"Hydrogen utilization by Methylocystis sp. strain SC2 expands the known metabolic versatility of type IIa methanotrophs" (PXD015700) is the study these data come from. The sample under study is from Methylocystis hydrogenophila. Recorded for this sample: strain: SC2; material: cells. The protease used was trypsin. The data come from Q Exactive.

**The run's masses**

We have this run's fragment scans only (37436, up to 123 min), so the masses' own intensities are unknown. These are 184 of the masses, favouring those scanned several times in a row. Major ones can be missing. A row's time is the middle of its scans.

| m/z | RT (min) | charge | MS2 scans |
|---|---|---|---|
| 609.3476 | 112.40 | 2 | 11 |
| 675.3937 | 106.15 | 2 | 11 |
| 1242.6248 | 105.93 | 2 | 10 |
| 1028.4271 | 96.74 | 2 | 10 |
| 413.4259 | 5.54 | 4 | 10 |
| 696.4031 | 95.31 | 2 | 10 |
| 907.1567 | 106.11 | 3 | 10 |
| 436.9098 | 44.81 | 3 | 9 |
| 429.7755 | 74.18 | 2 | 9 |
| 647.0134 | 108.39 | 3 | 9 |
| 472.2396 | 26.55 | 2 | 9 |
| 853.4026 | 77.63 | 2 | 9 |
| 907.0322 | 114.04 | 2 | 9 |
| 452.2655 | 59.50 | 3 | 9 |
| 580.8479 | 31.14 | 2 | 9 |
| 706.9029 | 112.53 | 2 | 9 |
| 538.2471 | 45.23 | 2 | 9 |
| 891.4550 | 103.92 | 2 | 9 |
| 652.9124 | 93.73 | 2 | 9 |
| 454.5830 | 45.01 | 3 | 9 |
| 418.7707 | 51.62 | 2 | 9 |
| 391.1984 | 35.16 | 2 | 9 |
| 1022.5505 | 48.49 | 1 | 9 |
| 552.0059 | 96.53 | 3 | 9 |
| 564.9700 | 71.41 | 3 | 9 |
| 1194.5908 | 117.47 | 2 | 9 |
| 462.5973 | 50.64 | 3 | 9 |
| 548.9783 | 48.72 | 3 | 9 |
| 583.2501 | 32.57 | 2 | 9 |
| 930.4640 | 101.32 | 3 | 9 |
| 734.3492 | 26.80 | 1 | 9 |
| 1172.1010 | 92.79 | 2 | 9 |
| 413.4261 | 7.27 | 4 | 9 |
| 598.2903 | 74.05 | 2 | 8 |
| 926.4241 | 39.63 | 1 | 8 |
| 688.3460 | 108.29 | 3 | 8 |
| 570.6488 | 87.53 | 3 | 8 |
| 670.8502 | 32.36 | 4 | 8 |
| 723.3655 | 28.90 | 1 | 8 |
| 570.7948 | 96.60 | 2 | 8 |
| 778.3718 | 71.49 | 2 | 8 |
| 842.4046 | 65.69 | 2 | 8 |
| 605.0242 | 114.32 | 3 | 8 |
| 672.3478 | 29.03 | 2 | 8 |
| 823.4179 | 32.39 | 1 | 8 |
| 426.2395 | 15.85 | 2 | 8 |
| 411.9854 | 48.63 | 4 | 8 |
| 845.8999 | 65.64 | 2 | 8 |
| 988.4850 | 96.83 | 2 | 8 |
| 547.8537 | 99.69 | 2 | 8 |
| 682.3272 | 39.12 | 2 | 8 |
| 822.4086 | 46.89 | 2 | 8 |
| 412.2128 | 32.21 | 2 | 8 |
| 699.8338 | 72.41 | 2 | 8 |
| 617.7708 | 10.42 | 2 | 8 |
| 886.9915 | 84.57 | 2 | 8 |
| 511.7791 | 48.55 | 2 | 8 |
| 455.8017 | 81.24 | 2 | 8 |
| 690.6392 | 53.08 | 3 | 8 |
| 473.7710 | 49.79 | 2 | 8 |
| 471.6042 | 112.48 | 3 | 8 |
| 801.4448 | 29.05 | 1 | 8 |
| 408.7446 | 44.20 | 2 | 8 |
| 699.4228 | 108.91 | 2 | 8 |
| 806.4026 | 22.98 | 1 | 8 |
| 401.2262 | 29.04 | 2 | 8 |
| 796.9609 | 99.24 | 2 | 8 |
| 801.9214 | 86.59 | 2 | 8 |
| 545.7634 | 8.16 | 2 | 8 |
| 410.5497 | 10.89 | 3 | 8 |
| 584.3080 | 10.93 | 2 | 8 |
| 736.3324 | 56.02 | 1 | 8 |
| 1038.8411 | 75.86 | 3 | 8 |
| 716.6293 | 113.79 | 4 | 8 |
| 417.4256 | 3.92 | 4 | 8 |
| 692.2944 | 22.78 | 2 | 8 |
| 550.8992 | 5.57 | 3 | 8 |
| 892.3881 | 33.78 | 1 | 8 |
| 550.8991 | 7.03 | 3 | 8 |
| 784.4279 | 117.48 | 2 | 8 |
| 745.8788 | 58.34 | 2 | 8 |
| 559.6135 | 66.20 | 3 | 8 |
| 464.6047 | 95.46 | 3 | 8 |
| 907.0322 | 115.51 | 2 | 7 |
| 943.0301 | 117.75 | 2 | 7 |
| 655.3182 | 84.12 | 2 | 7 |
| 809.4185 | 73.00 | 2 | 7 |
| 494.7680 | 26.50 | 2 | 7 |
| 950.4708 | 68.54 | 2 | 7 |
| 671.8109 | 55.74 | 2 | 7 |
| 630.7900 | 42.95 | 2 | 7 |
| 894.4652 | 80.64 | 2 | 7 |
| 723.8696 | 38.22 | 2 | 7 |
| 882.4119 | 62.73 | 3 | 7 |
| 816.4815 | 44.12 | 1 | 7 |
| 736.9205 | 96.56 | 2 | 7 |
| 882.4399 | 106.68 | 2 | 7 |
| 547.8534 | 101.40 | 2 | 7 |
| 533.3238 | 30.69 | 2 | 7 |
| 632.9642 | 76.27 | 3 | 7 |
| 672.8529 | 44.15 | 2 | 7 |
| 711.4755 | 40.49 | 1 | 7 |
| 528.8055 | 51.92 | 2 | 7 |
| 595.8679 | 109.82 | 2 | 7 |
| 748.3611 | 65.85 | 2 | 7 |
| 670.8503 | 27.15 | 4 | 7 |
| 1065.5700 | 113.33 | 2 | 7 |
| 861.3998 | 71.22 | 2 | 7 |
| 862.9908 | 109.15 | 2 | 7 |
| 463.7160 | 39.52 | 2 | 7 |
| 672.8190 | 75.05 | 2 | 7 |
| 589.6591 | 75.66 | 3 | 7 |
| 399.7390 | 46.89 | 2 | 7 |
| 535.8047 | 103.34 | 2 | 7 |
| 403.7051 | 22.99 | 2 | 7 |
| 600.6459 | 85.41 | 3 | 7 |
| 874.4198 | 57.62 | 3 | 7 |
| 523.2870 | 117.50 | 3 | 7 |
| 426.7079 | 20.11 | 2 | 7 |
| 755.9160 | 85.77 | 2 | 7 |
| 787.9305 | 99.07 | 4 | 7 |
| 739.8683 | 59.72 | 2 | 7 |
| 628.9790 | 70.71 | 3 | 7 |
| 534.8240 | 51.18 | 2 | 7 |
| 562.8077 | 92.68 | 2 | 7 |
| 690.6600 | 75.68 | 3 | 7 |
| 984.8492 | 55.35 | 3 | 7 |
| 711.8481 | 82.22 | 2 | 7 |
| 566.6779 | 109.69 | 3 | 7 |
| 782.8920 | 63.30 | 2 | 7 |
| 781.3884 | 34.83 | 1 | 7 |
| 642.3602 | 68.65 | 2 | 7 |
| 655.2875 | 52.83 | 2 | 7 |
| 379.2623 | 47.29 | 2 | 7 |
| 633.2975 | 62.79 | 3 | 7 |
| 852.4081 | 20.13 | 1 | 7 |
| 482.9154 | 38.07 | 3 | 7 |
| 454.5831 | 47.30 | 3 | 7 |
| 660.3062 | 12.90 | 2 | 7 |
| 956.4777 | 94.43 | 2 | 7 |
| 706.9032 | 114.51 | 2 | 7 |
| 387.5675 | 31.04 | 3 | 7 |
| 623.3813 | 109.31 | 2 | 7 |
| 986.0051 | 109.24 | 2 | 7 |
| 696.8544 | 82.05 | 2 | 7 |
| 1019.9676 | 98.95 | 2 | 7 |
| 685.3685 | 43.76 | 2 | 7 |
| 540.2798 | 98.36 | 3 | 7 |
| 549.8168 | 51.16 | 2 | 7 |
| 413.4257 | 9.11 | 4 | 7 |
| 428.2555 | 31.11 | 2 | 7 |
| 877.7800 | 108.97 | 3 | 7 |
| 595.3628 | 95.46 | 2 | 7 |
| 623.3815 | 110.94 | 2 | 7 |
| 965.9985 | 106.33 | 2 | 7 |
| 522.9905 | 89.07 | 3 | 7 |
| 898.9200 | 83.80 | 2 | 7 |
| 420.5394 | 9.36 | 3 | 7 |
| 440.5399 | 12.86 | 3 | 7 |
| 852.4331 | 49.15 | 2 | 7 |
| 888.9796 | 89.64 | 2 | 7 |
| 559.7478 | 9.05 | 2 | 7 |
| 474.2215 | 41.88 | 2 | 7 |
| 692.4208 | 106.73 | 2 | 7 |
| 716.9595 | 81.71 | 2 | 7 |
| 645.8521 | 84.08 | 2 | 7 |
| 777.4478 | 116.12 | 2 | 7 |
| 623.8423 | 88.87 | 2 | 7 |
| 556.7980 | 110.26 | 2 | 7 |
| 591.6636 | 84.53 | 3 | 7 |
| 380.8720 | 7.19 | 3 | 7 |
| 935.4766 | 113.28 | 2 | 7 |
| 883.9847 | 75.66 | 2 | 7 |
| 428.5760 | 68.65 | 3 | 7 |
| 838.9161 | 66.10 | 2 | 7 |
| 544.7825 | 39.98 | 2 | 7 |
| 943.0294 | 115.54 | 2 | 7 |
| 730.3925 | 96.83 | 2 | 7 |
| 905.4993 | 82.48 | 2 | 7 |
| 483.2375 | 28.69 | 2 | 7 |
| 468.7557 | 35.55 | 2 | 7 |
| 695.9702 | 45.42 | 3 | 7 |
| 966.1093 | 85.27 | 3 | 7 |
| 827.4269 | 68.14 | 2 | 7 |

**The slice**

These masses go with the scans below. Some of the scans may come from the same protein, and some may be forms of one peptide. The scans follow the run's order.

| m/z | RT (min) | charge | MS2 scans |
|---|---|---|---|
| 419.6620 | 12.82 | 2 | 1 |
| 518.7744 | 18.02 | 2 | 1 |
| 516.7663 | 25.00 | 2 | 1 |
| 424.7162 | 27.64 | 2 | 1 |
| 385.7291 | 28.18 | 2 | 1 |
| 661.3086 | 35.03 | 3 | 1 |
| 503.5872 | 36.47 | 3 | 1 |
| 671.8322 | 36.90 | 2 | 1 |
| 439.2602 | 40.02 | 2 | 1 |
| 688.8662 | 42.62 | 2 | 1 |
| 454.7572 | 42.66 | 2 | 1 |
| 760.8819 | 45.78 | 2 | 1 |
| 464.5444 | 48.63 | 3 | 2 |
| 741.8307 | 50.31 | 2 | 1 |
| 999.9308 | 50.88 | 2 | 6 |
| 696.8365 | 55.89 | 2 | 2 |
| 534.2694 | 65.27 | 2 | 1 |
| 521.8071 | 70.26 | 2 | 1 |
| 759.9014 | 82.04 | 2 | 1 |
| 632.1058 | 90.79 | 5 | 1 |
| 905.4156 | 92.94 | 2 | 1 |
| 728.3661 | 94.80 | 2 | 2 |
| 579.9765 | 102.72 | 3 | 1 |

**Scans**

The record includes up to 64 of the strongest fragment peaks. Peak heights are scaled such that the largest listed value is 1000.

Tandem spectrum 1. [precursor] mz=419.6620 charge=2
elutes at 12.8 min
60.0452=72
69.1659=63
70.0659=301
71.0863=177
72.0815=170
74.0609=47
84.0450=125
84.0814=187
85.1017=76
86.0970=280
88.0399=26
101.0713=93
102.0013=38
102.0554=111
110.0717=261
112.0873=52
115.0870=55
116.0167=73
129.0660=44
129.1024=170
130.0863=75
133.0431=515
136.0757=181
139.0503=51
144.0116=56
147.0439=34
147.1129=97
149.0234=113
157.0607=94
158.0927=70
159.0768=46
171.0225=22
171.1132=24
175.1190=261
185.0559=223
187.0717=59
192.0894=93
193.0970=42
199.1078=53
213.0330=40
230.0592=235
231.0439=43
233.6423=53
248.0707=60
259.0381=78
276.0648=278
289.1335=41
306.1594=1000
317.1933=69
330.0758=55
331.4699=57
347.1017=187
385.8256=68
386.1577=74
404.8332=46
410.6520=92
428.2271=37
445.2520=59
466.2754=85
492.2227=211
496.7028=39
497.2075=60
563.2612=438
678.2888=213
Ranking: {"C[Carbamidomethyl]DAADMR": "98%"}
From: Spy/CpxP family protein refolding chaperone (EHO51_10670, A0A3G8M7T1, Methylocystis rosea)
Peak assignments:
| m/z | ion |
|---|---|
| 88.04 | immonium D |
| 112.09 | immonium R-NH3 |
| 133.04 | a1+ |
| 158.09 | y1-NH3+ |
| 159.08 | int. DA-CO |
| 175.12 | y1+ |
| 187.07 | int. DA |
| 248.07 | a2+ |
| 276.06 | b2+ |
| 289.13 | y2-NH3+ |
| 306.16 | y2+ |
| 347.10 | b3+ |
| 492.22 | y4+ |
| 563.26 | y5+ |
| 678.29 | y6+ |

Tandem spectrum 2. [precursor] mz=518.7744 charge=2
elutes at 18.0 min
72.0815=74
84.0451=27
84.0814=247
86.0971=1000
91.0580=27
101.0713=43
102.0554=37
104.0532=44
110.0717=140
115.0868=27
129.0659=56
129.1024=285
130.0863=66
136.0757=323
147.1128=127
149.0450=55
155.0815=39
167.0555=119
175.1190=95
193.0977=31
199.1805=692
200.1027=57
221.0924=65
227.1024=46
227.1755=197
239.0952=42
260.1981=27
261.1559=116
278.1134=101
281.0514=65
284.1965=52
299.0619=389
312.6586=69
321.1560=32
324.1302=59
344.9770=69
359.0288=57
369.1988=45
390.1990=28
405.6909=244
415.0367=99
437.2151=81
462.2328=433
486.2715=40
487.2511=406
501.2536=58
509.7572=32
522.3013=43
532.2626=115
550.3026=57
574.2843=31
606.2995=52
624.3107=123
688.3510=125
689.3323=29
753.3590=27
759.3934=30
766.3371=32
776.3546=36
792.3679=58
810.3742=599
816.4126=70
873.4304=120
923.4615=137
Ranking: {"LLGEHPEGGK": "99%"}
From: DNA topoisomerase 1 (topA, A0A3G8M1L3, Methylocystis rosea)
Peak assignments:
| m/z | ion |
|---|---|
| 84.05 | immonium E-H2O |
| 84.08 | immonium K-NH3 |
| 86.10 | immonium L/I |
| 102.06 | immonium E |
| 110.07 | immonium H |
| 129.10 | y1-H2O+ |
| 130.09 | y1-NH3+ |
| 147.11 | y1+ |
| 199.18 | a2+ |
| 227.10 | int. PE |
| 227.18 | b2+ |
| 261.16 | y3+ |
| 284.20 | b3+ |
| 312.66 | y6++ |
| 324.13 | int. GEH |
| 390.20 | y4+ |
| 405.69 | y8++ |
| 437.22 | int. LGEH |
| 462.23 | y9++ |
| 487.25 | y5+ |
| 522.30 | a5+ |
| 550.30 | b5+ |
| 606.30 | y6-H2O+ |
| 624.31 | y6+ |
| 753.36 | y7+ |
| 792.37 | y8-H2O+ |
| 810.37 | y8+ |
| 923.46 | y9+ |

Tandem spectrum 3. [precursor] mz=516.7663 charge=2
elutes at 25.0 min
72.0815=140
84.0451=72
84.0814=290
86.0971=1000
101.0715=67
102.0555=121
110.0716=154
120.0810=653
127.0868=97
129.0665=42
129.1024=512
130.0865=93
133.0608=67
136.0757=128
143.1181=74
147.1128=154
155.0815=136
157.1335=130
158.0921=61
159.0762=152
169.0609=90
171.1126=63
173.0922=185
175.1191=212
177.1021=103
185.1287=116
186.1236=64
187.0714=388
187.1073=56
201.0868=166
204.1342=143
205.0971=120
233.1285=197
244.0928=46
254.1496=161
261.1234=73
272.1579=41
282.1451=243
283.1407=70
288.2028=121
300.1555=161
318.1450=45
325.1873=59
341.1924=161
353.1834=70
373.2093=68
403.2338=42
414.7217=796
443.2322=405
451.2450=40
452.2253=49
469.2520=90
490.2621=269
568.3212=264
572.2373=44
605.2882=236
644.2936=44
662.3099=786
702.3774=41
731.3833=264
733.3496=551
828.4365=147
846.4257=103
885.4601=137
Ranking: {"FGPYVQHGK": "99%"}
From: DNA topoisomerase 1 (topA, A0A3G8M1L3, Methylocystis rosea)
Peak assignments:
| m/z | ion |
|---|---|
| 72.08 | immonium V |
| 84.05 | immonium Q-NH3 |
| 84.08 | immonium K-NH3 |
| 101.07 | immonium Q |
| 110.07 | immonium H |
| 120.08 | immonium F |
| 129.10 | y1-H2O+ |
| 130.09 | y1-NH3+ |
| 136.08 | immonium Y |
| 147.11 | y1+ |
| 177.10 | a2+ |
| 186.12 | y2-H2O+ |
| 187.11 | y2-NH3+ |
| 204.13 | y2+ |
| 205.10 | b2+ |
| 318.15 | int. GPY |
| 341.19 | y3+ |
| 414.72 | y7++ |
| 443.23 | y8++ |
| 452.23 | y4-NH3+ |
| 469.25 | y4+ |
| 568.32 | y5+ |
| 731.38 | y6+ |
| 828.44 | y7+ |
| 885.46 | y8+ |

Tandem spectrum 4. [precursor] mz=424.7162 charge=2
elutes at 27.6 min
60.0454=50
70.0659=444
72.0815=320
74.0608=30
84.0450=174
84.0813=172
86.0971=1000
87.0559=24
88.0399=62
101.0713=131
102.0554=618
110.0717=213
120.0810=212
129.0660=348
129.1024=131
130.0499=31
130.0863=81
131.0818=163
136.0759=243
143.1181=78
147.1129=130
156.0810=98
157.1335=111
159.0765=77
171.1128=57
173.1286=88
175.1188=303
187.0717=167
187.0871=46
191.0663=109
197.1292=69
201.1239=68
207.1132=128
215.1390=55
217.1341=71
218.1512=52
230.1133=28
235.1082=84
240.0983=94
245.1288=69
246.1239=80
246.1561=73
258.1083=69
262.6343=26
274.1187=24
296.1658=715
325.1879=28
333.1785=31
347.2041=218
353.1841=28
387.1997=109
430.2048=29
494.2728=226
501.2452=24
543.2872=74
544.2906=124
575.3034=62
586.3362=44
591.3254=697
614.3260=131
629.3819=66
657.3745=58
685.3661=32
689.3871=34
Ranking: {"AGEPFTAR": "99%"}
From: DNA topoisomerase 1 (topA, A0A3G8M1L3, Methylocystis rosea)
Peak assignments:
| m/z | ion |
|---|---|
| 70.07 | immonium P |
| 74.06 | immonium T |
| 84.05 | immonium E-H2O |
| 101.07 | a2+ |
| 102.06 | immonium E |
| 120.08 | immonium F |
| 129.07 | b2+ |
| 175.12 | y1+ |
| 230.11 | a3+ |
| 240.10 | b3-H2O+ |
| 246.16 | y2+ |
| 258.11 | b3+ |
| 296.17 | y5++ |
| 347.20 | y3+ |
| 494.27 | y4+ |
| 591.33 | y5+ |

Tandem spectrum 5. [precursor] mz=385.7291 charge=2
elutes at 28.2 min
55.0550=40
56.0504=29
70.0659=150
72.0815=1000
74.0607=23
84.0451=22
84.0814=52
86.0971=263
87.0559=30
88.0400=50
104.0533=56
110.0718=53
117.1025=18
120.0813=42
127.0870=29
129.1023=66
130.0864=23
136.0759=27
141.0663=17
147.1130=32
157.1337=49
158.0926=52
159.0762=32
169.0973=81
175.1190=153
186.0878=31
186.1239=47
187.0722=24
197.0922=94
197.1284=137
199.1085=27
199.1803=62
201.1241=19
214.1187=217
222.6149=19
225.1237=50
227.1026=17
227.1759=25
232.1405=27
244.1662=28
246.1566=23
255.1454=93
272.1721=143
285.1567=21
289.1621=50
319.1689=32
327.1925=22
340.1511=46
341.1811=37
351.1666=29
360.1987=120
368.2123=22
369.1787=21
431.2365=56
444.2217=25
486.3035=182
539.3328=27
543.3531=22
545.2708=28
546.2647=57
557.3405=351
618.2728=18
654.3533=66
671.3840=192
Ranking: {"VNATIPR": "95%"}
From: a variant or close relative of DNA topoisomerase 1 (topA, A0A3G8M1L3, Methylocystis rosea)
Peak assignments:
| m/z | ion |
|---|---|
| 70.07 | immonium P |
| 72.08 | immonium V |
| 74.06 | immonium T |
| 86.10 | immonium L/I |
| 87.06 | immonium N |
| 158.09 | y1-NH3+ |
| 175.12 | y1+ |
| 186.09 | int. NA |
| 186.12 | a2+ |
| 197.09 | b2-NH3+ |
| 214.12 | b2+ |
| 255.15 | y2-NH3+ |
| 272.17 | y2+ |
| 285.16 | b3+ |
| 327.19 | y6-H2O++ |
| 369.18 | b4-NH3+ |
| 486.30 | y4+ |
| 539.33 | y5-H2O+ |
| 557.34 | y5+ |
| 654.35 | y6-NH3+ |
| 671.38 | y6+ |

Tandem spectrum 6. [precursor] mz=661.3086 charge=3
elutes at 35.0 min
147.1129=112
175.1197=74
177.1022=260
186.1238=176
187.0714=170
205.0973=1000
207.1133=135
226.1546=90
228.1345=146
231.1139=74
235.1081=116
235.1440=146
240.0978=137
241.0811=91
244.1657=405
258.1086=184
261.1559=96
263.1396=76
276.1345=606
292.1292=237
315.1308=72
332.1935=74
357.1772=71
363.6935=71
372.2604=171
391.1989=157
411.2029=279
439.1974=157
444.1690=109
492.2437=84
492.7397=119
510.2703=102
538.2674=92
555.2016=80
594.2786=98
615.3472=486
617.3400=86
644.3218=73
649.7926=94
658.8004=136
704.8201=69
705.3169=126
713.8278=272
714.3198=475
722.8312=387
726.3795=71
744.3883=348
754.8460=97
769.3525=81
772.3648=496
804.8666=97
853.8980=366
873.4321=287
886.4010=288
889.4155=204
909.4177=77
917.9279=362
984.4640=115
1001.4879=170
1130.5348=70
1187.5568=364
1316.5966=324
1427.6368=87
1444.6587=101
Ranking: {"FGAYVQEGEQEEGGEKPK": "99%"}
From: DNA topoisomerase 1 (topA, A0A3G8M1L3, Methylocystis rosea)
Peak assignments:
| m/z | ion |
|---|---|
| 147.11 | y1+ |
| 177.10 | a2+ |
| 187.07 | int. EG |
| 205.10 | b2+ |
| 207.11 | int. AY-CO |
| 226.15 | y2-H2O+ |
| 228.13 | int. VQ |
| 235.11 | int. AY |
| 235.14 | int. YV-CO |
| 240.10 | int. QE-H2O |
| 244.17 | y2+ |
| 258.11 | int. QE |
| 263.14 | int. YV |
| 276.13 | b3+ |
| 292.13 | int. GAY |
| 315.13 | int. QEG |
| 357.18 | int. VQE |
| 363.69 | y7-H2O++ |
| 372.26 | y3+ |
| 391.20 | int. YVQ |
| 411.20 | a4+ |
| 439.20 | b4+ |
| 492.24 | y9-H2O++ |
| 492.74 | y9-NH3++ |
| 510.27 | a5+ |
| 538.27 | b5+ |
| 594.28 | y11++ |
| 615.35 | y6+ |
| 649.79 | y12-H2O++ |
| 658.80 | y12++ |
| 713.83 | y13-H2O++ |
| 714.32 | y13-NH3++ |
| 722.83 | y13++ |
| 726.38 | y7-H2O+ |
| 744.39 | y7+ |
| 772.36 | y14++ |
| 853.90 | y15++ |
| 873.43 | y8+ |
| 889.42 | y16++ |
| 917.93 | y17++ |
| 984.46 | y9-NH3+ |
| 1001.49 | y9+ |
| 1130.53 | y10+ |
| 1187.56 | y11+ |
| 1316.60 | y12+ |
| 1427.64 | y13-NH3+ |
| 1444.66 | y13+ |

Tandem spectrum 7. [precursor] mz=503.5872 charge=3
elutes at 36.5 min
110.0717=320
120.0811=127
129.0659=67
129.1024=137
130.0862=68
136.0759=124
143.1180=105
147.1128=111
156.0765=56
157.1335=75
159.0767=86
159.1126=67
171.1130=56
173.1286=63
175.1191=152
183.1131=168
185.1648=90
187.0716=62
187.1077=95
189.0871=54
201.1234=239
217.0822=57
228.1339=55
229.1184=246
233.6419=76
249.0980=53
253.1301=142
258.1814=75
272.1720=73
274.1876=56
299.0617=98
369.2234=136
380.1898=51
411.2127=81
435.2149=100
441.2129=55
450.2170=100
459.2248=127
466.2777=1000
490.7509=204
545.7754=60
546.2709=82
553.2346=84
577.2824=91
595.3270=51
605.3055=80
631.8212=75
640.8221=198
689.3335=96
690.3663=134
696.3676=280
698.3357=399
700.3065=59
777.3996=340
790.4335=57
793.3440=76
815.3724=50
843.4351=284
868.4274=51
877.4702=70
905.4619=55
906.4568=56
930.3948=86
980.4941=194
Ranking: {"IDATQHFTEPPPR": "99%"}
From: DNA topoisomerase 1 (topA, A0A3G8M1L3, Methylocystis rosea)
Peak assignments:
| m/z | ion |
|---|---|
| 110.07 | immonium H |
| 120.08 | immonium F |
| 159.08 | int. DA-CO |
| 175.12 | y1+ |
| 187.07 | int. DA |
| 201.12 | a2+ |
| 229.12 | b2+ |
| 233.64 | y4++ |
| 272.17 | y2+ |
| 369.22 | y3+ |
| 466.28 | y4+ |
| 490.75 | y8++ |
| 545.78 | y9-H2O++ |
| 546.27 | y9-NH3++ |
| 605.31 | y10++ |
| 631.82 | y11-H2O++ |
| 640.82 | y11++ |
| 689.33 | y12-H2O++ |
| 696.37 | y6+ |
| 698.34 | y12++ |
| 843.44 | y7+ |
| 980.49 | y8+ |
Probably mixed in: GAVSLDESVK (2+, m/z 502.77): b2+ 129.07, y1+ 147.11, b3+ 228.13, y5+ 577.28, y6+ 690.37, y7+ 777.40

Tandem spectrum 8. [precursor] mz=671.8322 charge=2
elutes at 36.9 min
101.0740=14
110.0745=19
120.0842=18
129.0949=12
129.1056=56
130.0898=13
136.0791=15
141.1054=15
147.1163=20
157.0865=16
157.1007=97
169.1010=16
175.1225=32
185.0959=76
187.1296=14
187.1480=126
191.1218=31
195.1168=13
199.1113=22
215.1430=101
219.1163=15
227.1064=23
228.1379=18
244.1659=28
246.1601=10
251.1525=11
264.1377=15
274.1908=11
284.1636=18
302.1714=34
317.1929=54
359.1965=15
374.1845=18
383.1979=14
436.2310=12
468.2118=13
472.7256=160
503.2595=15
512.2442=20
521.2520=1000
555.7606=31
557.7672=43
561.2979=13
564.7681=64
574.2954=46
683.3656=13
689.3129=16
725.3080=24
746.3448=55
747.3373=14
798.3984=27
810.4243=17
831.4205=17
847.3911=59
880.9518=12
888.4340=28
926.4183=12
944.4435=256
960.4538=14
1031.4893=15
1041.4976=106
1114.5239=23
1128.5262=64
Ranking: {"TLSPPTGDAADAAR": "99%"}
From: DNA topoisomerase 1 (topA, A0A3G8M1L3, Methylocystis rosea)
Peak assignments:
| m/z | ion |
|---|---|
| 284.16 | b3-H2O+ |
| 302.17 | b3+ |
| 317.19 | y3+ |
| 468.21 | int. PPTGD |
| 472.73 | y10++ |
| 503.26 | y5+ |
| 512.24 | y11-H2O++ |
| 521.25 | y11++ |
| 555.76 | y12-H2O++ |
| 564.77 | y12++ |
| 574.30 | y6+ |
| 746.34 | y8+ |
| 847.39 | y9+ |
| 944.44 | y10+ |
| 1041.50 | y11+ |
| 1128.53 | y12+ |

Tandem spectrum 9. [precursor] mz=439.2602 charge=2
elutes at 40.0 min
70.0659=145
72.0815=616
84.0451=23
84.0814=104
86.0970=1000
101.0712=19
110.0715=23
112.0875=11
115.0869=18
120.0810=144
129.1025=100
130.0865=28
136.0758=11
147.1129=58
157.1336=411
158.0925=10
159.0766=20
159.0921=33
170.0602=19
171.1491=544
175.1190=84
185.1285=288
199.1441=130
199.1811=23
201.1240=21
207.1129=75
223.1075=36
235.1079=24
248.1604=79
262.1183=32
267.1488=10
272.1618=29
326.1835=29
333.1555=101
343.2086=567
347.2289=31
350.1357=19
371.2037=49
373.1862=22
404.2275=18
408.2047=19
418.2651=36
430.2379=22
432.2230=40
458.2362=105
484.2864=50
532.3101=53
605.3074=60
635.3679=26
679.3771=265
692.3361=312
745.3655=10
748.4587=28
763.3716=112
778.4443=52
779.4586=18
Ranking: {"VVFNAVTK": "99%"}
From: DNA topoisomerase 1 (topA, A0A3G8M1L3, Methylocystis rosea)
Peak assignments:
| m/z | ion |
|---|---|
| 72.08 | immonium V |
| 84.08 | immonium K-NH3 |
| 120.08 | immonium F |
| 129.10 | y1-H2O+ |
| 130.09 | y1-NH3+ |
| 147.11 | y1+ |
| 171.15 | a2+ |
| 199.14 | b2+ |
| 201.12 | y4-NH3++ |
| 248.16 | y2+ |
| 333.16 | int. FNA |
| 347.23 | y3+ |
| 418.27 | y4+ |
| 432.22 | int. VFNA |
| 532.31 | y5+ |
| 679.38 | y6+ |
| 778.44 | y7+ |
Probably mixed in: LASFDPAR (2+, m/z 438.73): y1+ 175.12, b2+ 185.13, b3+ 272.16, y3+ 343.21, y4+ 458.24, y5+ 605.31, y6+ 692.34, y7+ 763.37

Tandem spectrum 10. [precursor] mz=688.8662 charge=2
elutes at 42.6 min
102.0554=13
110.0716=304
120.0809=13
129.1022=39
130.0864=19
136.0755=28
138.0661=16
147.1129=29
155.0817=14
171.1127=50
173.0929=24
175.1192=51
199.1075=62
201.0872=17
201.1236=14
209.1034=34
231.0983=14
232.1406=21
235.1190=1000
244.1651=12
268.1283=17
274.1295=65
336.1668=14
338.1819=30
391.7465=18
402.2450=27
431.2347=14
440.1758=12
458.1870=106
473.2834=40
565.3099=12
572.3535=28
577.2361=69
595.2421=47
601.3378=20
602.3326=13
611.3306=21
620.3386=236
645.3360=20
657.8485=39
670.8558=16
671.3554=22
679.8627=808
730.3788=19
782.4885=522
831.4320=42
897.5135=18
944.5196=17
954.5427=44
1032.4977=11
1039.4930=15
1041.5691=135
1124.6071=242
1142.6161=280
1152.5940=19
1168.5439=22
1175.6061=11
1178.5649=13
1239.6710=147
Ranking: {"HPTSGDPIVAGIGR": "99%"}
From: DNA topoisomerase 1 (topA, A0A3G8M1L3, Methylocystis rosea)
Peak assignments:
| m/z | ion |
|---|---|
| 110.07 | immonium H |
| 171.11 | int. VA |
| 175.12 | y1+ |
| 199.11 | int. PT |
| 232.14 | y2+ |
| 235.12 | b2+ |
| 336.17 | b3+ |
| 391.75 | y8++ |
| 402.25 | y4+ |
| 458.19 | int. PTSGD |
| 473.28 | y5+ |
| 572.35 | y6+ |
| 577.24 | b6-H2O+ |
| 595.24 | b6+ |
| 611.33 | y13-H2O++ |
| 620.34 | y13++ |
| 679.86 | precursor-H2O++ |
| 782.49 | y8+ |
| 897.51 | y9+ |
| 954.54 | y10+ |
| 1041.57 | y11+ |
| 1124.61 | y12-H2O+ |
| 1142.62 | y12+ |
| 1239.67 | y13+ |

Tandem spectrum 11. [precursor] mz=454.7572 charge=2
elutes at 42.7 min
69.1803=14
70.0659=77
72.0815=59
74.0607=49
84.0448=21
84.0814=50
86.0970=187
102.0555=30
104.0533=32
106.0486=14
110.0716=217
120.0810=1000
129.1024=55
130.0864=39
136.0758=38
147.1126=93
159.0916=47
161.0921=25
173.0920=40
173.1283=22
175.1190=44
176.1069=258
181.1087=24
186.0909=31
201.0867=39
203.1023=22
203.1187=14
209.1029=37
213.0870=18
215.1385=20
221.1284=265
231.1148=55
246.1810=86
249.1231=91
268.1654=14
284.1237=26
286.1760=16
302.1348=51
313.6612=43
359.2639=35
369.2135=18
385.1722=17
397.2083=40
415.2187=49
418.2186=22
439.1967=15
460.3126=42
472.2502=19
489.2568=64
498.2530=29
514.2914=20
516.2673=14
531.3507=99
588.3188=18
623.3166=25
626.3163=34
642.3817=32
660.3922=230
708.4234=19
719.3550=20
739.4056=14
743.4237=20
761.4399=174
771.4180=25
Ranking: {"FTEATLVK": "99%"}
From: DNA topoisomerase 1 (topA, A0A3G8M1L3, Methylocystis rosea)
Peak assignments:
| m/z | ion |
|---|---|
| 72.08 | immonium V |
| 74.06 | immonium T |
| 84.04 | immonium E-H2O |
| 84.08 | immonium K-NH3 |
| 86.10 | immonium L/I |
| 102.06 | immonium E |
| 120.08 | immonium F |
| 129.10 | y1-H2O+ |
| 130.09 | y1-NH3+ |
| 147.11 | y1+ |
| 173.09 | int. AT |
| 201.09 | int. EA |
| 215.14 | int. TL |
| 221.13 | a2+ |
| 231.11 | b2-H2O+ |
| 246.18 | y2+ |
| 249.12 | b2+ |
| 268.17 | int. ATL-H2O |
| 284.12 | int. TEA-H2O |
| 286.18 | int. ATL |
| 302.13 | int. TEA |
| 359.26 | y3+ |
| 415.22 | int. EATL |
| 460.31 | y4+ |
| 531.35 | y5+ |
| 642.38 | y6-H2O+ |
| 660.39 | y6+ |
| 743.42 | y7-H2O+ |
| 761.44 | y7+ |
Probably mixed in: HAETLALHAGWR (3+, m/z 454.57): y1+ 175.12, b2+ 209.10, y3+ 418.22, b4+ 439.20, y4+ 489.26, b6+ 623.32, y5+ 626.32

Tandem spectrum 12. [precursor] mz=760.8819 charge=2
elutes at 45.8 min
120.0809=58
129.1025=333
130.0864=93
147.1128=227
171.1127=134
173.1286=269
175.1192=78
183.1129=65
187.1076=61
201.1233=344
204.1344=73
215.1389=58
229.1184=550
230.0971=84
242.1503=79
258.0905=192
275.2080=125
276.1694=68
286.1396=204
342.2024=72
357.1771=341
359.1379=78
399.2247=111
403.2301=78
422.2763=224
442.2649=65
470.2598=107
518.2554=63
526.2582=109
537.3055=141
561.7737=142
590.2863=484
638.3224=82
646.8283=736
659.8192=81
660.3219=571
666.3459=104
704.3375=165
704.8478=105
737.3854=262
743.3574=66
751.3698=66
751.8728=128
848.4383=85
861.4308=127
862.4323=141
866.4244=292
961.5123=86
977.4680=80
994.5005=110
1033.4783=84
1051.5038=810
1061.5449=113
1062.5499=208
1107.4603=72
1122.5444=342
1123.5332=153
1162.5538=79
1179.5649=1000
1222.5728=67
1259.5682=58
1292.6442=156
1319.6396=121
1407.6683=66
Ranking: {"LDIGAGQEAEDFKK": "99%"}
From: DNA topoisomerase 1 (topA, A0A3G8M1L3, Methylocystis rosea)
Peak assignments:
| m/z | ion |
|---|---|
| 120.08 | immonium F |
| 129.10 | y1-H2O+ |
| 130.09 | y1-NH3+ |
| 147.11 | y1+ |
| 171.11 | int. IG |
| 201.12 | a2+ |
| 229.12 | b2+ |
| 242.15 | int. IGA |
| 275.21 | y2+ |
| 276.17 | int. FK |
| 286.14 | int. DIG |
| 342.20 | b3+ |
| 357.18 | int. DIGA |
| 399.22 | b4+ |
| 422.28 | y3+ |
| 442.26 | a5+ |
| 470.26 | b5+ |
| 526.26 | y9++ |
| 537.31 | y4+ |
| 561.77 | y10++ |
| 590.29 | y11++ |
| 638.32 | b7-NH3+ |
| 646.83 | y12++ |
| 666.35 | y5+ |
| 704.34 | y13++ |
| 737.39 | y6+ |
| 751.87 | precursor-H2O++ |
| 866.42 | y7+ |
| 977.47 | y8-NH3+ |
| 1051.50 | y9+ |
| 1122.54 | y10+ |
| 1179.56 | y11+ |
| 1292.64 | y12+ |
| 1407.67 | y13+ |

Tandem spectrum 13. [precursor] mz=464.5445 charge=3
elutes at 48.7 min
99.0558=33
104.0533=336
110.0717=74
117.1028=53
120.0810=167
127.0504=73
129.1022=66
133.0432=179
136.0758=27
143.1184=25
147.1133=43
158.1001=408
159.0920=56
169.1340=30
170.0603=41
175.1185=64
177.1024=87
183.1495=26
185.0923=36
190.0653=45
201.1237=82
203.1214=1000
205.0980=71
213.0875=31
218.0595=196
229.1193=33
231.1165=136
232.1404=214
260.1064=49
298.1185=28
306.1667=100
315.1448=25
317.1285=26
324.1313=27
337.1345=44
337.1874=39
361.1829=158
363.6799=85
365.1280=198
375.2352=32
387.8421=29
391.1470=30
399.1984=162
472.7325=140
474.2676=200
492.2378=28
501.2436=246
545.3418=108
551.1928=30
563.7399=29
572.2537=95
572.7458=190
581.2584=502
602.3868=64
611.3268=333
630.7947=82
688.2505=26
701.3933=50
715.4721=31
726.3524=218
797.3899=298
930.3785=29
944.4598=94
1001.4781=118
Ranking: unidentified

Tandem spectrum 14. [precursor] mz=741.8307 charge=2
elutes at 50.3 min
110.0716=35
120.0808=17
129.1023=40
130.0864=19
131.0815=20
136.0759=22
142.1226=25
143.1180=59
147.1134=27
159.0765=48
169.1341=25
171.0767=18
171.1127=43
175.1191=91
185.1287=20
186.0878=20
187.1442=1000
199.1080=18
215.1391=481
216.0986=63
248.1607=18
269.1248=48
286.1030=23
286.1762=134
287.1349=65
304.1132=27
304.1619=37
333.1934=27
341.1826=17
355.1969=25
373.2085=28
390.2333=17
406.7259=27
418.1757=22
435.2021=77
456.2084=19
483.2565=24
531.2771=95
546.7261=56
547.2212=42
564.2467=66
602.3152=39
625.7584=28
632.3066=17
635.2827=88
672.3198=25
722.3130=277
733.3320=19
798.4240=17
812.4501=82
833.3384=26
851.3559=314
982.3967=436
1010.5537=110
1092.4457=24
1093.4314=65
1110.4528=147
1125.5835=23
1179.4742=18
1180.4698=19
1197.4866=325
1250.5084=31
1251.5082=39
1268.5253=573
Ranking: {"TIASQMESAEMER": "99%"}
From: DNA topoisomerase 1 (topA, A0A3G8M1L3, Methylocystis rosea)
Peak assignments:
| m/z | ion |
|---|---|
| 131.08 | int. AS-CO |
| 159.08 | int. AS |
| 175.12 | y1+ |
| 185.13 | int. IA |
| 187.14 | a2+ |
| 215.14 | b2+ |
| 216.10 | int. SQ |
| 286.18 | b3+ |
| 287.13 | y2-NH3+ |
| 304.16 | y2+ |
| 355.20 | b4-H2O+ |
| 373.21 | b4+ |
| 418.18 | y3-NH3+ |
| 435.20 | y3+ |
| 483.26 | b5-H2O+ |
| 546.73 | y9-H2O++ |
| 547.22 | y4-NH3+ |
| 564.25 | y4+ |
| 625.76 | y11-H2O++ |
| 632.31 | b6+ |
| 635.28 | y5+ |
| 722.31 | y6+ |
| 833.34 | y7-H2O+ |
| 851.36 | y7+ |
| 982.40 | y8+ |
| 1092.45 | y9-H2O+ |
| 1093.43 | y9-NH3+ |
| 1110.45 | y9+ |
| 1179.47 | y10-H2O+ |
| 1180.47 | y10-NH3+ |
| 1197.49 | y10+ |
| 1250.51 | y11-H2O+ |
| 1251.51 | y11-NH3+ |
| 1268.53 | y11+ |

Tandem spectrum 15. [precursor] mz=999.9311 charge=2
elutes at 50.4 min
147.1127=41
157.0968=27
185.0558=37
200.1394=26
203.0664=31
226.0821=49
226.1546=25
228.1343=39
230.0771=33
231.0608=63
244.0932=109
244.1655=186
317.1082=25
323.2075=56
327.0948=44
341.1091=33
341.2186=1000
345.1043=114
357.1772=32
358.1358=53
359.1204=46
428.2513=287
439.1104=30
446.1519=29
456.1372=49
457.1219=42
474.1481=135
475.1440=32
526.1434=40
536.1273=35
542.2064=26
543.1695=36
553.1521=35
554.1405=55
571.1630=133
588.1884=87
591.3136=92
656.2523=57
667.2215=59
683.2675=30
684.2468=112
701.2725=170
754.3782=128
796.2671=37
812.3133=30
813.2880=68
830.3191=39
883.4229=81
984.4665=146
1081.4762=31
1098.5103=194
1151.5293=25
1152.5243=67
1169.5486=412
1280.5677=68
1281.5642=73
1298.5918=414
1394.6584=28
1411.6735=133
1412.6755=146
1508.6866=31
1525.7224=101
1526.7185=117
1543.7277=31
Ranking: none found

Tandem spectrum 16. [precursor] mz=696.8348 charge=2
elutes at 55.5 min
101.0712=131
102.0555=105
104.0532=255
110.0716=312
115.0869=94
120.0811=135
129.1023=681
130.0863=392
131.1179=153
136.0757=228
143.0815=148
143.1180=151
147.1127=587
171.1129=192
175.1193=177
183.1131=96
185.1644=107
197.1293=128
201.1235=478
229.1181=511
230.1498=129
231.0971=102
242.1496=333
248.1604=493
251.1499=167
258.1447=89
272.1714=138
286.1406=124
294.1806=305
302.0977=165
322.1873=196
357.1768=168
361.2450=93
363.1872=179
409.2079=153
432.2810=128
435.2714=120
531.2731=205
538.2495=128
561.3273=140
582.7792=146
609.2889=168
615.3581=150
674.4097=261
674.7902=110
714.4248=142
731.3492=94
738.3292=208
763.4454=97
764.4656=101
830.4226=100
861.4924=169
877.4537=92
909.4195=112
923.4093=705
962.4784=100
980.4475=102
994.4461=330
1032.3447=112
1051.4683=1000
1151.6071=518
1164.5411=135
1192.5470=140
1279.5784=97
Against scan 12, the neutral mass is about 128.09 Da lighter. The peaks in common include that scan's b2+ and y1+. Shifted by that mass: that scan's y3+ to 294.18 (y2+ here), y4+ to 409.21 (y3+ here), y5+ to 538.25 (y4+ here), y6+ to 609.29 (y5+ here), y7+ to 738.33 (y6+ here).
Ranking: {"LDIGAGQEAEDFK": "99%"}
From: DNA topoisomerase 1 (topA, A0A3G8M1L3, Methylocystis rosea)
Peak assignments:
| m/z | ion |
|---|---|
| 101.07 | immonium Q |
| 102.06 | immonium E |
| 120.08 | immonium F |
| 129.10 | y1-H2O+ |
| 130.09 | y1-NH3+ |
| 147.11 | y1+ |
| 201.12 | a2+ |
| 229.12 | b2+ |
| 242.15 | int. IGA |
| 286.14 | int. DIG |
| 294.18 | y2+ |
| 357.18 | int. DIGA |
| 409.21 | y3+ |
| 538.25 | y4+ |
| 582.78 | y11++ |
| 609.29 | y5+ |
| 738.33 | y6+ |
| 923.41 | y8+ |
| 994.45 | y9+ |
| 1051.47 | y10+ |
| 1164.54 | y11+ |
| 1279.58 | y12+ |

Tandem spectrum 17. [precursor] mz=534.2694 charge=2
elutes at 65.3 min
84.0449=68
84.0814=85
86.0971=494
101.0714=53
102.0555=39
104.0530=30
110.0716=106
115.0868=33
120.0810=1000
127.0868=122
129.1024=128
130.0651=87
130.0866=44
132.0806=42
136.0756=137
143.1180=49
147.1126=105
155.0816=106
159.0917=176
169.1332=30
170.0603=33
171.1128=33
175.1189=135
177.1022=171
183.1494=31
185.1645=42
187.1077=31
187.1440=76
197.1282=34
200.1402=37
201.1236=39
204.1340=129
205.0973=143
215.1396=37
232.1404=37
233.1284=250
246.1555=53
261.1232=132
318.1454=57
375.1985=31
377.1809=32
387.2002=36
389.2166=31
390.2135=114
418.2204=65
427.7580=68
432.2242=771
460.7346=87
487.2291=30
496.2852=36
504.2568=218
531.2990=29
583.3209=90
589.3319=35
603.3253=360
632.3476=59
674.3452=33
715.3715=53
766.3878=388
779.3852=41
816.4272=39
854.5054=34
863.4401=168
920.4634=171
Ranking: {"FGPYVNWGK": "99%"}
From: DNA topoisomerase 1 (topA, A0A3G8M1L3, Methylocystis rosea)
Peak assignments:
| m/z | ion |
|---|---|
| 84.08 | immonium K-NH3 |
| 120.08 | immonium F |
| 127.09 | int. GP-CO |
| 129.10 | y1-H2O+ |
| 130.09 | y1-NH3+ |
| 136.08 | immonium Y |
| 147.11 | y1+ |
| 155.08 | int. GP |
| 159.09 | immonium W |
| 177.10 | a2+ |
| 187.11 | y2-NH3+ |
| 204.13 | y2+ |
| 205.10 | b2+ |
| 233.13 | int. PY-CO |
| 261.12 | int. PY |
| 318.15 | int. GPY |
| 377.18 | int. YVN |
| 390.21 | y3+ |
| 432.22 | y7++ |
| 460.73 | y8++ |
| 487.23 | y4-NH3+ |
| 504.26 | y4+ |
| 603.33 | y5+ |
| 766.39 | y6+ |
| 863.44 | y7+ |
| 920.46 | y8+ |

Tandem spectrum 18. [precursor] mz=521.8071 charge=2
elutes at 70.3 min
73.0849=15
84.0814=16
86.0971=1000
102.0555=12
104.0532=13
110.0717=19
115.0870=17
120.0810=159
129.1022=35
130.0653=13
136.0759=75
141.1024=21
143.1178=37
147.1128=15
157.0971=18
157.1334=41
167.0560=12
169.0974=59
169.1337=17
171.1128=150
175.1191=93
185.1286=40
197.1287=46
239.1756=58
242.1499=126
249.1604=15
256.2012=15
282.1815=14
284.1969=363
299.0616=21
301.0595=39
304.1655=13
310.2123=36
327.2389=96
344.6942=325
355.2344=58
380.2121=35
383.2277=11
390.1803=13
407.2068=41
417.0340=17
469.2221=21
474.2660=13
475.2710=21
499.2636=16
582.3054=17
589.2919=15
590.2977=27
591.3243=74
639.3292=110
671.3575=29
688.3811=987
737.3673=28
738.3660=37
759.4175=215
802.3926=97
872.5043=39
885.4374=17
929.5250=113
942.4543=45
Ranking: {"LGLAPAITMR": "99%"}
From: DNA topoisomerase 1 (topA, A0A3G8M1L3, Methylocystis rosea)
Peak assignments:
| m/z | ion |
|---|---|
| 86.10 | immonium L/I |
| 104.05 | immonium M |
| 141.10 | int. AP-CO |
| 143.12 | a2+ |
| 157.13 | int. LA-CO |
| 169.10 | int. AP |
| 171.11 | b2+ |
| 175.12 | y1+ |
| 185.13 | int. LA |
| 242.15 | int. GLA |
| 256.20 | a3+ |
| 282.18 | int. LAP |
| 284.20 | b3+ |
| 327.24 | a4+ |
| 344.69 | y6++ |
| 355.23 | b4+ |
| 380.21 | y7++ |
| 383.23 | int. PAIT |
| 390.18 | y3-NH3+ |
| 407.21 | y3+ |
| 591.32 | y5+ |
| 671.36 | y6-NH3+ |
| 688.38 | y6+ |
| 759.42 | y7+ |
| 872.50 | y8+ |
| 929.53 | y9+ |

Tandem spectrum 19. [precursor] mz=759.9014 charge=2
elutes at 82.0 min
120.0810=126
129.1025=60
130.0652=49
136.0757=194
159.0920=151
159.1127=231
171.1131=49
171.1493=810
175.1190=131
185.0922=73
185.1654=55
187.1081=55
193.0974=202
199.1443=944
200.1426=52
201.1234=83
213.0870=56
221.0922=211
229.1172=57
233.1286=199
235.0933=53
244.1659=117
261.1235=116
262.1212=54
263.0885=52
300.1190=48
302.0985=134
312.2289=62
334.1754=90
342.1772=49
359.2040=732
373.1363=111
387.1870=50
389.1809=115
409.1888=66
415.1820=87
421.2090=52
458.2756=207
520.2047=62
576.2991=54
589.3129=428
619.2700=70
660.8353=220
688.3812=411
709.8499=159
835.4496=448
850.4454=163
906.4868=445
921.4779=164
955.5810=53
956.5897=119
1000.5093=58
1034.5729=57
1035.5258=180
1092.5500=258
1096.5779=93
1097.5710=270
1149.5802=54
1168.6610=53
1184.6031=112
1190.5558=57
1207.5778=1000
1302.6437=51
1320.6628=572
Ranking: {"VVLDGEAFVMVPSR": "99%"}
From: MaoC family dehydratase (F7D13_09280, A0ABX6EJL9, Methylocystis rosea)
Peak assignments:
| m/z | ion |
|---|---|
| 120.08 | immonium F |
| 171.15 | a2+ |
| 175.12 | y1+ |
| 185.09 | int. PS |
| 199.14 | b2+ |
| 201.12 | int. LD-CO |
| 229.12 | int. LD |
| 302.10 | int. DGE |
| 312.23 | b3+ |
| 342.18 | y3-NH3+ |
| 359.20 | y3+ |
| 373.14 | int. DGEA |
| 415.18 | int. LDGE |
| 458.28 | y4+ |
| 589.31 | y5+ |
| 660.84 | y12++ |
| 688.38 | y6+ |
| 835.45 | y7+ |
| 906.49 | y8+ |
| 1035.53 | y9+ |
| 1092.55 | y10+ |
| 1190.56 | y11-NH3+ |
| 1207.58 | y11+ |
| 1302.64 | y12-H2O+ |
| 1320.66 | y12+ |

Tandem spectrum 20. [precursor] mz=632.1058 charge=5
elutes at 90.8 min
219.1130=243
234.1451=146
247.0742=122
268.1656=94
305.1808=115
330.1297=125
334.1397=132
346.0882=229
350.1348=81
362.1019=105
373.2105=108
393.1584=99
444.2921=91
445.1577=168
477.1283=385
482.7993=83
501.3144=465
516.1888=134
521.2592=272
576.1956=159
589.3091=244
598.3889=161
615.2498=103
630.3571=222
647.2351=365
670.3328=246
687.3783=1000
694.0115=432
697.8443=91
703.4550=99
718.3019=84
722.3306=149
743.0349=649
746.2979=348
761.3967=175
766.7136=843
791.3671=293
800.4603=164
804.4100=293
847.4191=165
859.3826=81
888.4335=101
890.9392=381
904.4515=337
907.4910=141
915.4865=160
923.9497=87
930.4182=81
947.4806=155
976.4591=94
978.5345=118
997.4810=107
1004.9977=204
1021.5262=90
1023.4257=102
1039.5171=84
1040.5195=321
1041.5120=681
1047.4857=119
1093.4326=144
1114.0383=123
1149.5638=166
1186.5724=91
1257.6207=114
Ranking: {"AVMDDDVIAFADLSGDRNPIHLSDHFASK": "99%"}
From: MaoC family dehydratase (F7D13_09280, A0ABX6EJL9, Methylocystis rosea)
Peak assignments:
| m/z | ion |
|---|---|
| 219.11 | int. AF |
| 234.15 | y2+ |
| 247.07 | int. MD |
| 305.18 | y3+ |
| 330.13 | int. DDV |
| 334.14 | int. FAD |
| 346.09 | int. DDD |
| 362.10 | int. MDD |
| 445.16 | int. DDDV |
| 477.13 | int. MDDD |
| 521.26 | y9++ |
| 589.31 | y5+ |
| 647.24 | b6+ |
| 670.33 | y18+++ |
| 694.01 | y19+++ |
| 718.30 | a7+ |
| 743.03 | y20+++ |
| 746.30 | b7+ |
| 761.40 | y13++ |
| 766.71 | y21+++ |
| 791.37 | y7+ |
| 804.41 | y22+++ |
| 847.42 | y15++ |
| 859.38 | b8+ |
| 890.94 | y16++ |
| 904.45 | y8+ |
| 930.42 | b9+ |
| 947.48 | y17++ |
| 1005.00 | y18++ |
| 1040.52 | y19++ |
| 1041.51 | y9+ |
| 1114.04 | y20++ |
| 1149.56 | y21++ |

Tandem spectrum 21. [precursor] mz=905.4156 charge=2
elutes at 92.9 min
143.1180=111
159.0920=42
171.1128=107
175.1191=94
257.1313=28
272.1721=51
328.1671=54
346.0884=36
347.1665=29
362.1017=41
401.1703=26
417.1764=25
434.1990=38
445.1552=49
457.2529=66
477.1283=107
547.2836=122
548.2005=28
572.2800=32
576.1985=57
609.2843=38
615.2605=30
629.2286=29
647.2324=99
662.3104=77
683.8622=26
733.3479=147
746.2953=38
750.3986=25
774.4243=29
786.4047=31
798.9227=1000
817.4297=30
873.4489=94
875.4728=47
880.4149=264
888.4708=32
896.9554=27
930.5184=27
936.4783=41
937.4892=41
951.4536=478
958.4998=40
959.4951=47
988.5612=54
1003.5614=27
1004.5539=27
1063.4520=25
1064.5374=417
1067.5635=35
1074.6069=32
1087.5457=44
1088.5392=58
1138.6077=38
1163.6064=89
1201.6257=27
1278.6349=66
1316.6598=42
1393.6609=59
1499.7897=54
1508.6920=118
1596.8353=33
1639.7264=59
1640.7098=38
Ranking: {"AVMDDDVIAFADLSGDR": "99%"}
From: MaoC family dehydratase (F7D13_09280, A0ABX6EJL9, Methylocystis rosea)
Peak assignments:
| m/z | ion |
|---|---|
| 143.12 | a2+ |
| 171.11 | b2+ |
| 175.12 | y1+ |
| 346.09 | int. DDD |
| 347.17 | y3+ |
| 362.10 | int. MDD |
| 417.18 | b4+ |
| 434.20 | y4+ |
| 445.16 | int. DDDV |
| 477.13 | int. MDDD |
| 547.28 | y5+ |
| 629.23 | b6-H2O+ |
| 647.23 | b6+ |
| 662.31 | y6+ |
| 733.35 | y7+ |
| 746.30 | b7+ |
| 880.41 | y8+ |
| 951.45 | y9+ |
| 1064.54 | y10+ |
| 1163.61 | y11+ |
| 1278.63 | y12+ |
| 1393.66 | y13+ |
| 1508.69 | y14+ |
| 1639.73 | y15+ |

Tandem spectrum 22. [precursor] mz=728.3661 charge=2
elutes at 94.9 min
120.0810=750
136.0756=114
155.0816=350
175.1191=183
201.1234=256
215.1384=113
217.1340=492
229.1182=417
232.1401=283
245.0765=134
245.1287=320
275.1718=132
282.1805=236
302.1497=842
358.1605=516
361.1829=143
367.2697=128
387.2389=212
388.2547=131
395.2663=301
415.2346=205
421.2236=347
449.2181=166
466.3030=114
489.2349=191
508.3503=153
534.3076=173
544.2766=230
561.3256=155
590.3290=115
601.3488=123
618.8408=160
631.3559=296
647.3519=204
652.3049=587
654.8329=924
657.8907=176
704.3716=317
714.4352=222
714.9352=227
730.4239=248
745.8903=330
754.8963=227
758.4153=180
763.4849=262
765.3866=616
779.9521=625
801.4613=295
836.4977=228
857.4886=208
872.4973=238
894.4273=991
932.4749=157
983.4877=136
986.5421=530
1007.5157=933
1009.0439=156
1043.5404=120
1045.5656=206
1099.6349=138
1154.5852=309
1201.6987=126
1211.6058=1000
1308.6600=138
Ranking: {"FPGFLELYQEGR": "99%"}
From: DNA topoisomerase 1 (topA, A0A3G8M1L3, Methylocystis rosea)
Peak assignments:
| m/z | ion |
|---|---|
| 120.08 | immonium F |
| 136.08 | immonium Y |
| 155.08 | int. PG |
| 175.12 | y1+ |
| 217.13 | a2+ |
| 232.14 | y2+ |
| 245.13 | b2+ |
| 302.15 | b3+ |
| 361.18 | y3+ |
| 415.23 | int. PGFL |
| 421.22 | a4+ |
| 449.22 | b4+ |
| 544.28 | int. PGFLE |
| 652.30 | y5+ |
| 654.83 | y11++ |
| 765.39 | y6+ |
| 894.43 | y7+ |
| 1007.52 | y8+ |
| 1154.59 | y9+ |
| 1211.61 | y10+ |
| 1308.66 | y11+ |
Probably mixed in: IDEINAAVGWLAGK (2+, m/z 728.89): b2+ 229.12, y3+ 275.17, b3+ 358.16, y4+ 388.25, y6+ 631.36, y7+ 730.42, y8+ 801.46, y9+ 872.50, y10+ 986.54

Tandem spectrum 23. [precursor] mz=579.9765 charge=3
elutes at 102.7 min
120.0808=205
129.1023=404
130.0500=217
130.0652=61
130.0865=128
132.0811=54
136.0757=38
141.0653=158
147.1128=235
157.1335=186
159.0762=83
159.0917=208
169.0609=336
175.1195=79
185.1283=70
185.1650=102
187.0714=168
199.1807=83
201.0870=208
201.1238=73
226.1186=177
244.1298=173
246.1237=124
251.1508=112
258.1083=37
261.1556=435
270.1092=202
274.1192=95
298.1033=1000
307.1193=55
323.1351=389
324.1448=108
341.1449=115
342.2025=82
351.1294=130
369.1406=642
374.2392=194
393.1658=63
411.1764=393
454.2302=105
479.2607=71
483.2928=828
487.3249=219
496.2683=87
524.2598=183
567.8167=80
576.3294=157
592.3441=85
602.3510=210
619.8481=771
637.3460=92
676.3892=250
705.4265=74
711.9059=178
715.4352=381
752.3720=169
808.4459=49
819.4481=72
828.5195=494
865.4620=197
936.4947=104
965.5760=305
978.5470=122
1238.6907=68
Ranking: {"EGEAISWHLLDILNK": "99%"}
From: DNA topoisomerase 1 (topA, A0A3G8M1L3, Methylocystis rosea)
Peak assignments:
| m/z | ion |
|---|---|
| 129.10 | y1-H2O+ |
| 130.09 | y1-NH3+ |
| 147.11 | y1+ |
| 157.13 | int. AI-CO |
| 159.08 | a2+ |
| 159.09 | immonium W |
| 169.06 | b2-H2O+ |
| 185.13 | int. AI |
| 187.07 | b2+ |
| 201.09 | int. EA |
| 201.12 | int. IS |
| 244.13 | y2-NH3+ |
| 246.12 | int. SW-CO |
| 251.15 | int. HL |
| 258.11 | int. GEA |
| 261.16 | y2+ |
| 274.12 | int. SW |
| 298.10 | b3-H2O+ |
| 324.14 | int. WH |
| 342.20 | int. LLD |
| 369.14 | b4-H2O+ |
| 374.24 | y3+ |
| 393.17 | int. SWH-H2O |
| 411.18 | int. SWH |
| 479.26 | int. HLLD |
| 483.29 | y8++ |
| 487.32 | y4+ |
| 524.26 | int. ISWH |
| 567.82 | y9-NH3++ |
| 576.33 | y9++ |
| 602.35 | y5+ |
| 619.85 | y10++ |
| 676.39 | y11++ |
| 711.91 | y12++ |
| 715.44 | y6+ |
| 828.52 | y7+ |
| 965.58 | y8+ |
| 1238.69 | y10+ |

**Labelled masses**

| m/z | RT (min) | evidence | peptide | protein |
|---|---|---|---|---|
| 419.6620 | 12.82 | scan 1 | C[Carbamidomethyl]DAADMR | Spy/CpxP family protein refolding chaperone (A0A3G8M7T1) |
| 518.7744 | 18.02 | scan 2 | LLGEHPEGGK | topA |
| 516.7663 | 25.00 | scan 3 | FGPYVQHGK | topA |
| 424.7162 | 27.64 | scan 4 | AGEPFTAR | topA |
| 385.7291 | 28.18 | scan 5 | VNATIPR | a variant or close relative of topA |
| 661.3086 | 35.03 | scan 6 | FGAYVQEGEQEEGGEKPK | topA |
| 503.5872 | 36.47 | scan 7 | IDATQHFTEPPPR | topA |
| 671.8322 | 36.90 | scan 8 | TLSPPTGDAADAAR | topA |
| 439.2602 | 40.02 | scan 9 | VVFNAVTK | topA |
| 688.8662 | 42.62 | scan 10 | HPTSGDPIVAGIGR | topA |
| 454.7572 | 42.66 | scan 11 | FTEATLVK | topA |
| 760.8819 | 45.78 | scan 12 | LDIGAGQEAEDFKK | topA |
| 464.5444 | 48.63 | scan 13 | not assigned | - |
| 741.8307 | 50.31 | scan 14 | TIASQMESAEMER | topA |
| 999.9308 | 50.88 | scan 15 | not assigned | - |
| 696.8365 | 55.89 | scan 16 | LDIGAGQEAEDFK | topA |
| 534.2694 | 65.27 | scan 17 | FGPYVNWGK | topA |
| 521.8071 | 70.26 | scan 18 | LGLAPAITMR | topA |
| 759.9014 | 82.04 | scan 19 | VVLDGEAFVMVPSR | MaoC family dehydratase (A0ABX6EJL9) |
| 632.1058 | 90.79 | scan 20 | AVMDDDVIAFADLSGDRNPIHLSDHFASK | MaoC family dehydratase (A0ABX6EJL9) |
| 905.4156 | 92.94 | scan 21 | AVMDDDVIAFADLSGDR | MaoC family dehydratase (A0ABX6EJL9) |
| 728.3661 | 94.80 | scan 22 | FPGFLELYQEGR | topA |
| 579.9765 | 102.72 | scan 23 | EGEAISWHLLDILNK | topA |

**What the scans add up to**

- Scans 2, 3, 4, 5, 6, 7, 8, 9, 10, 11, 12, 14, 16, 17, 18, 22 and 23: 17 peptides of DNA topoisomerase 1 (topA, A0A3G8M1L3, Methylocystis rosea) or of its close relatives.
- Scans 19, 20 and 21: 3 peptides of MaoC family dehydratase (F7D13_09280, A0ABX6EJL9, Methylocystis rosea). These scans cover residues 24-52 and 129-142 of its 161 residues.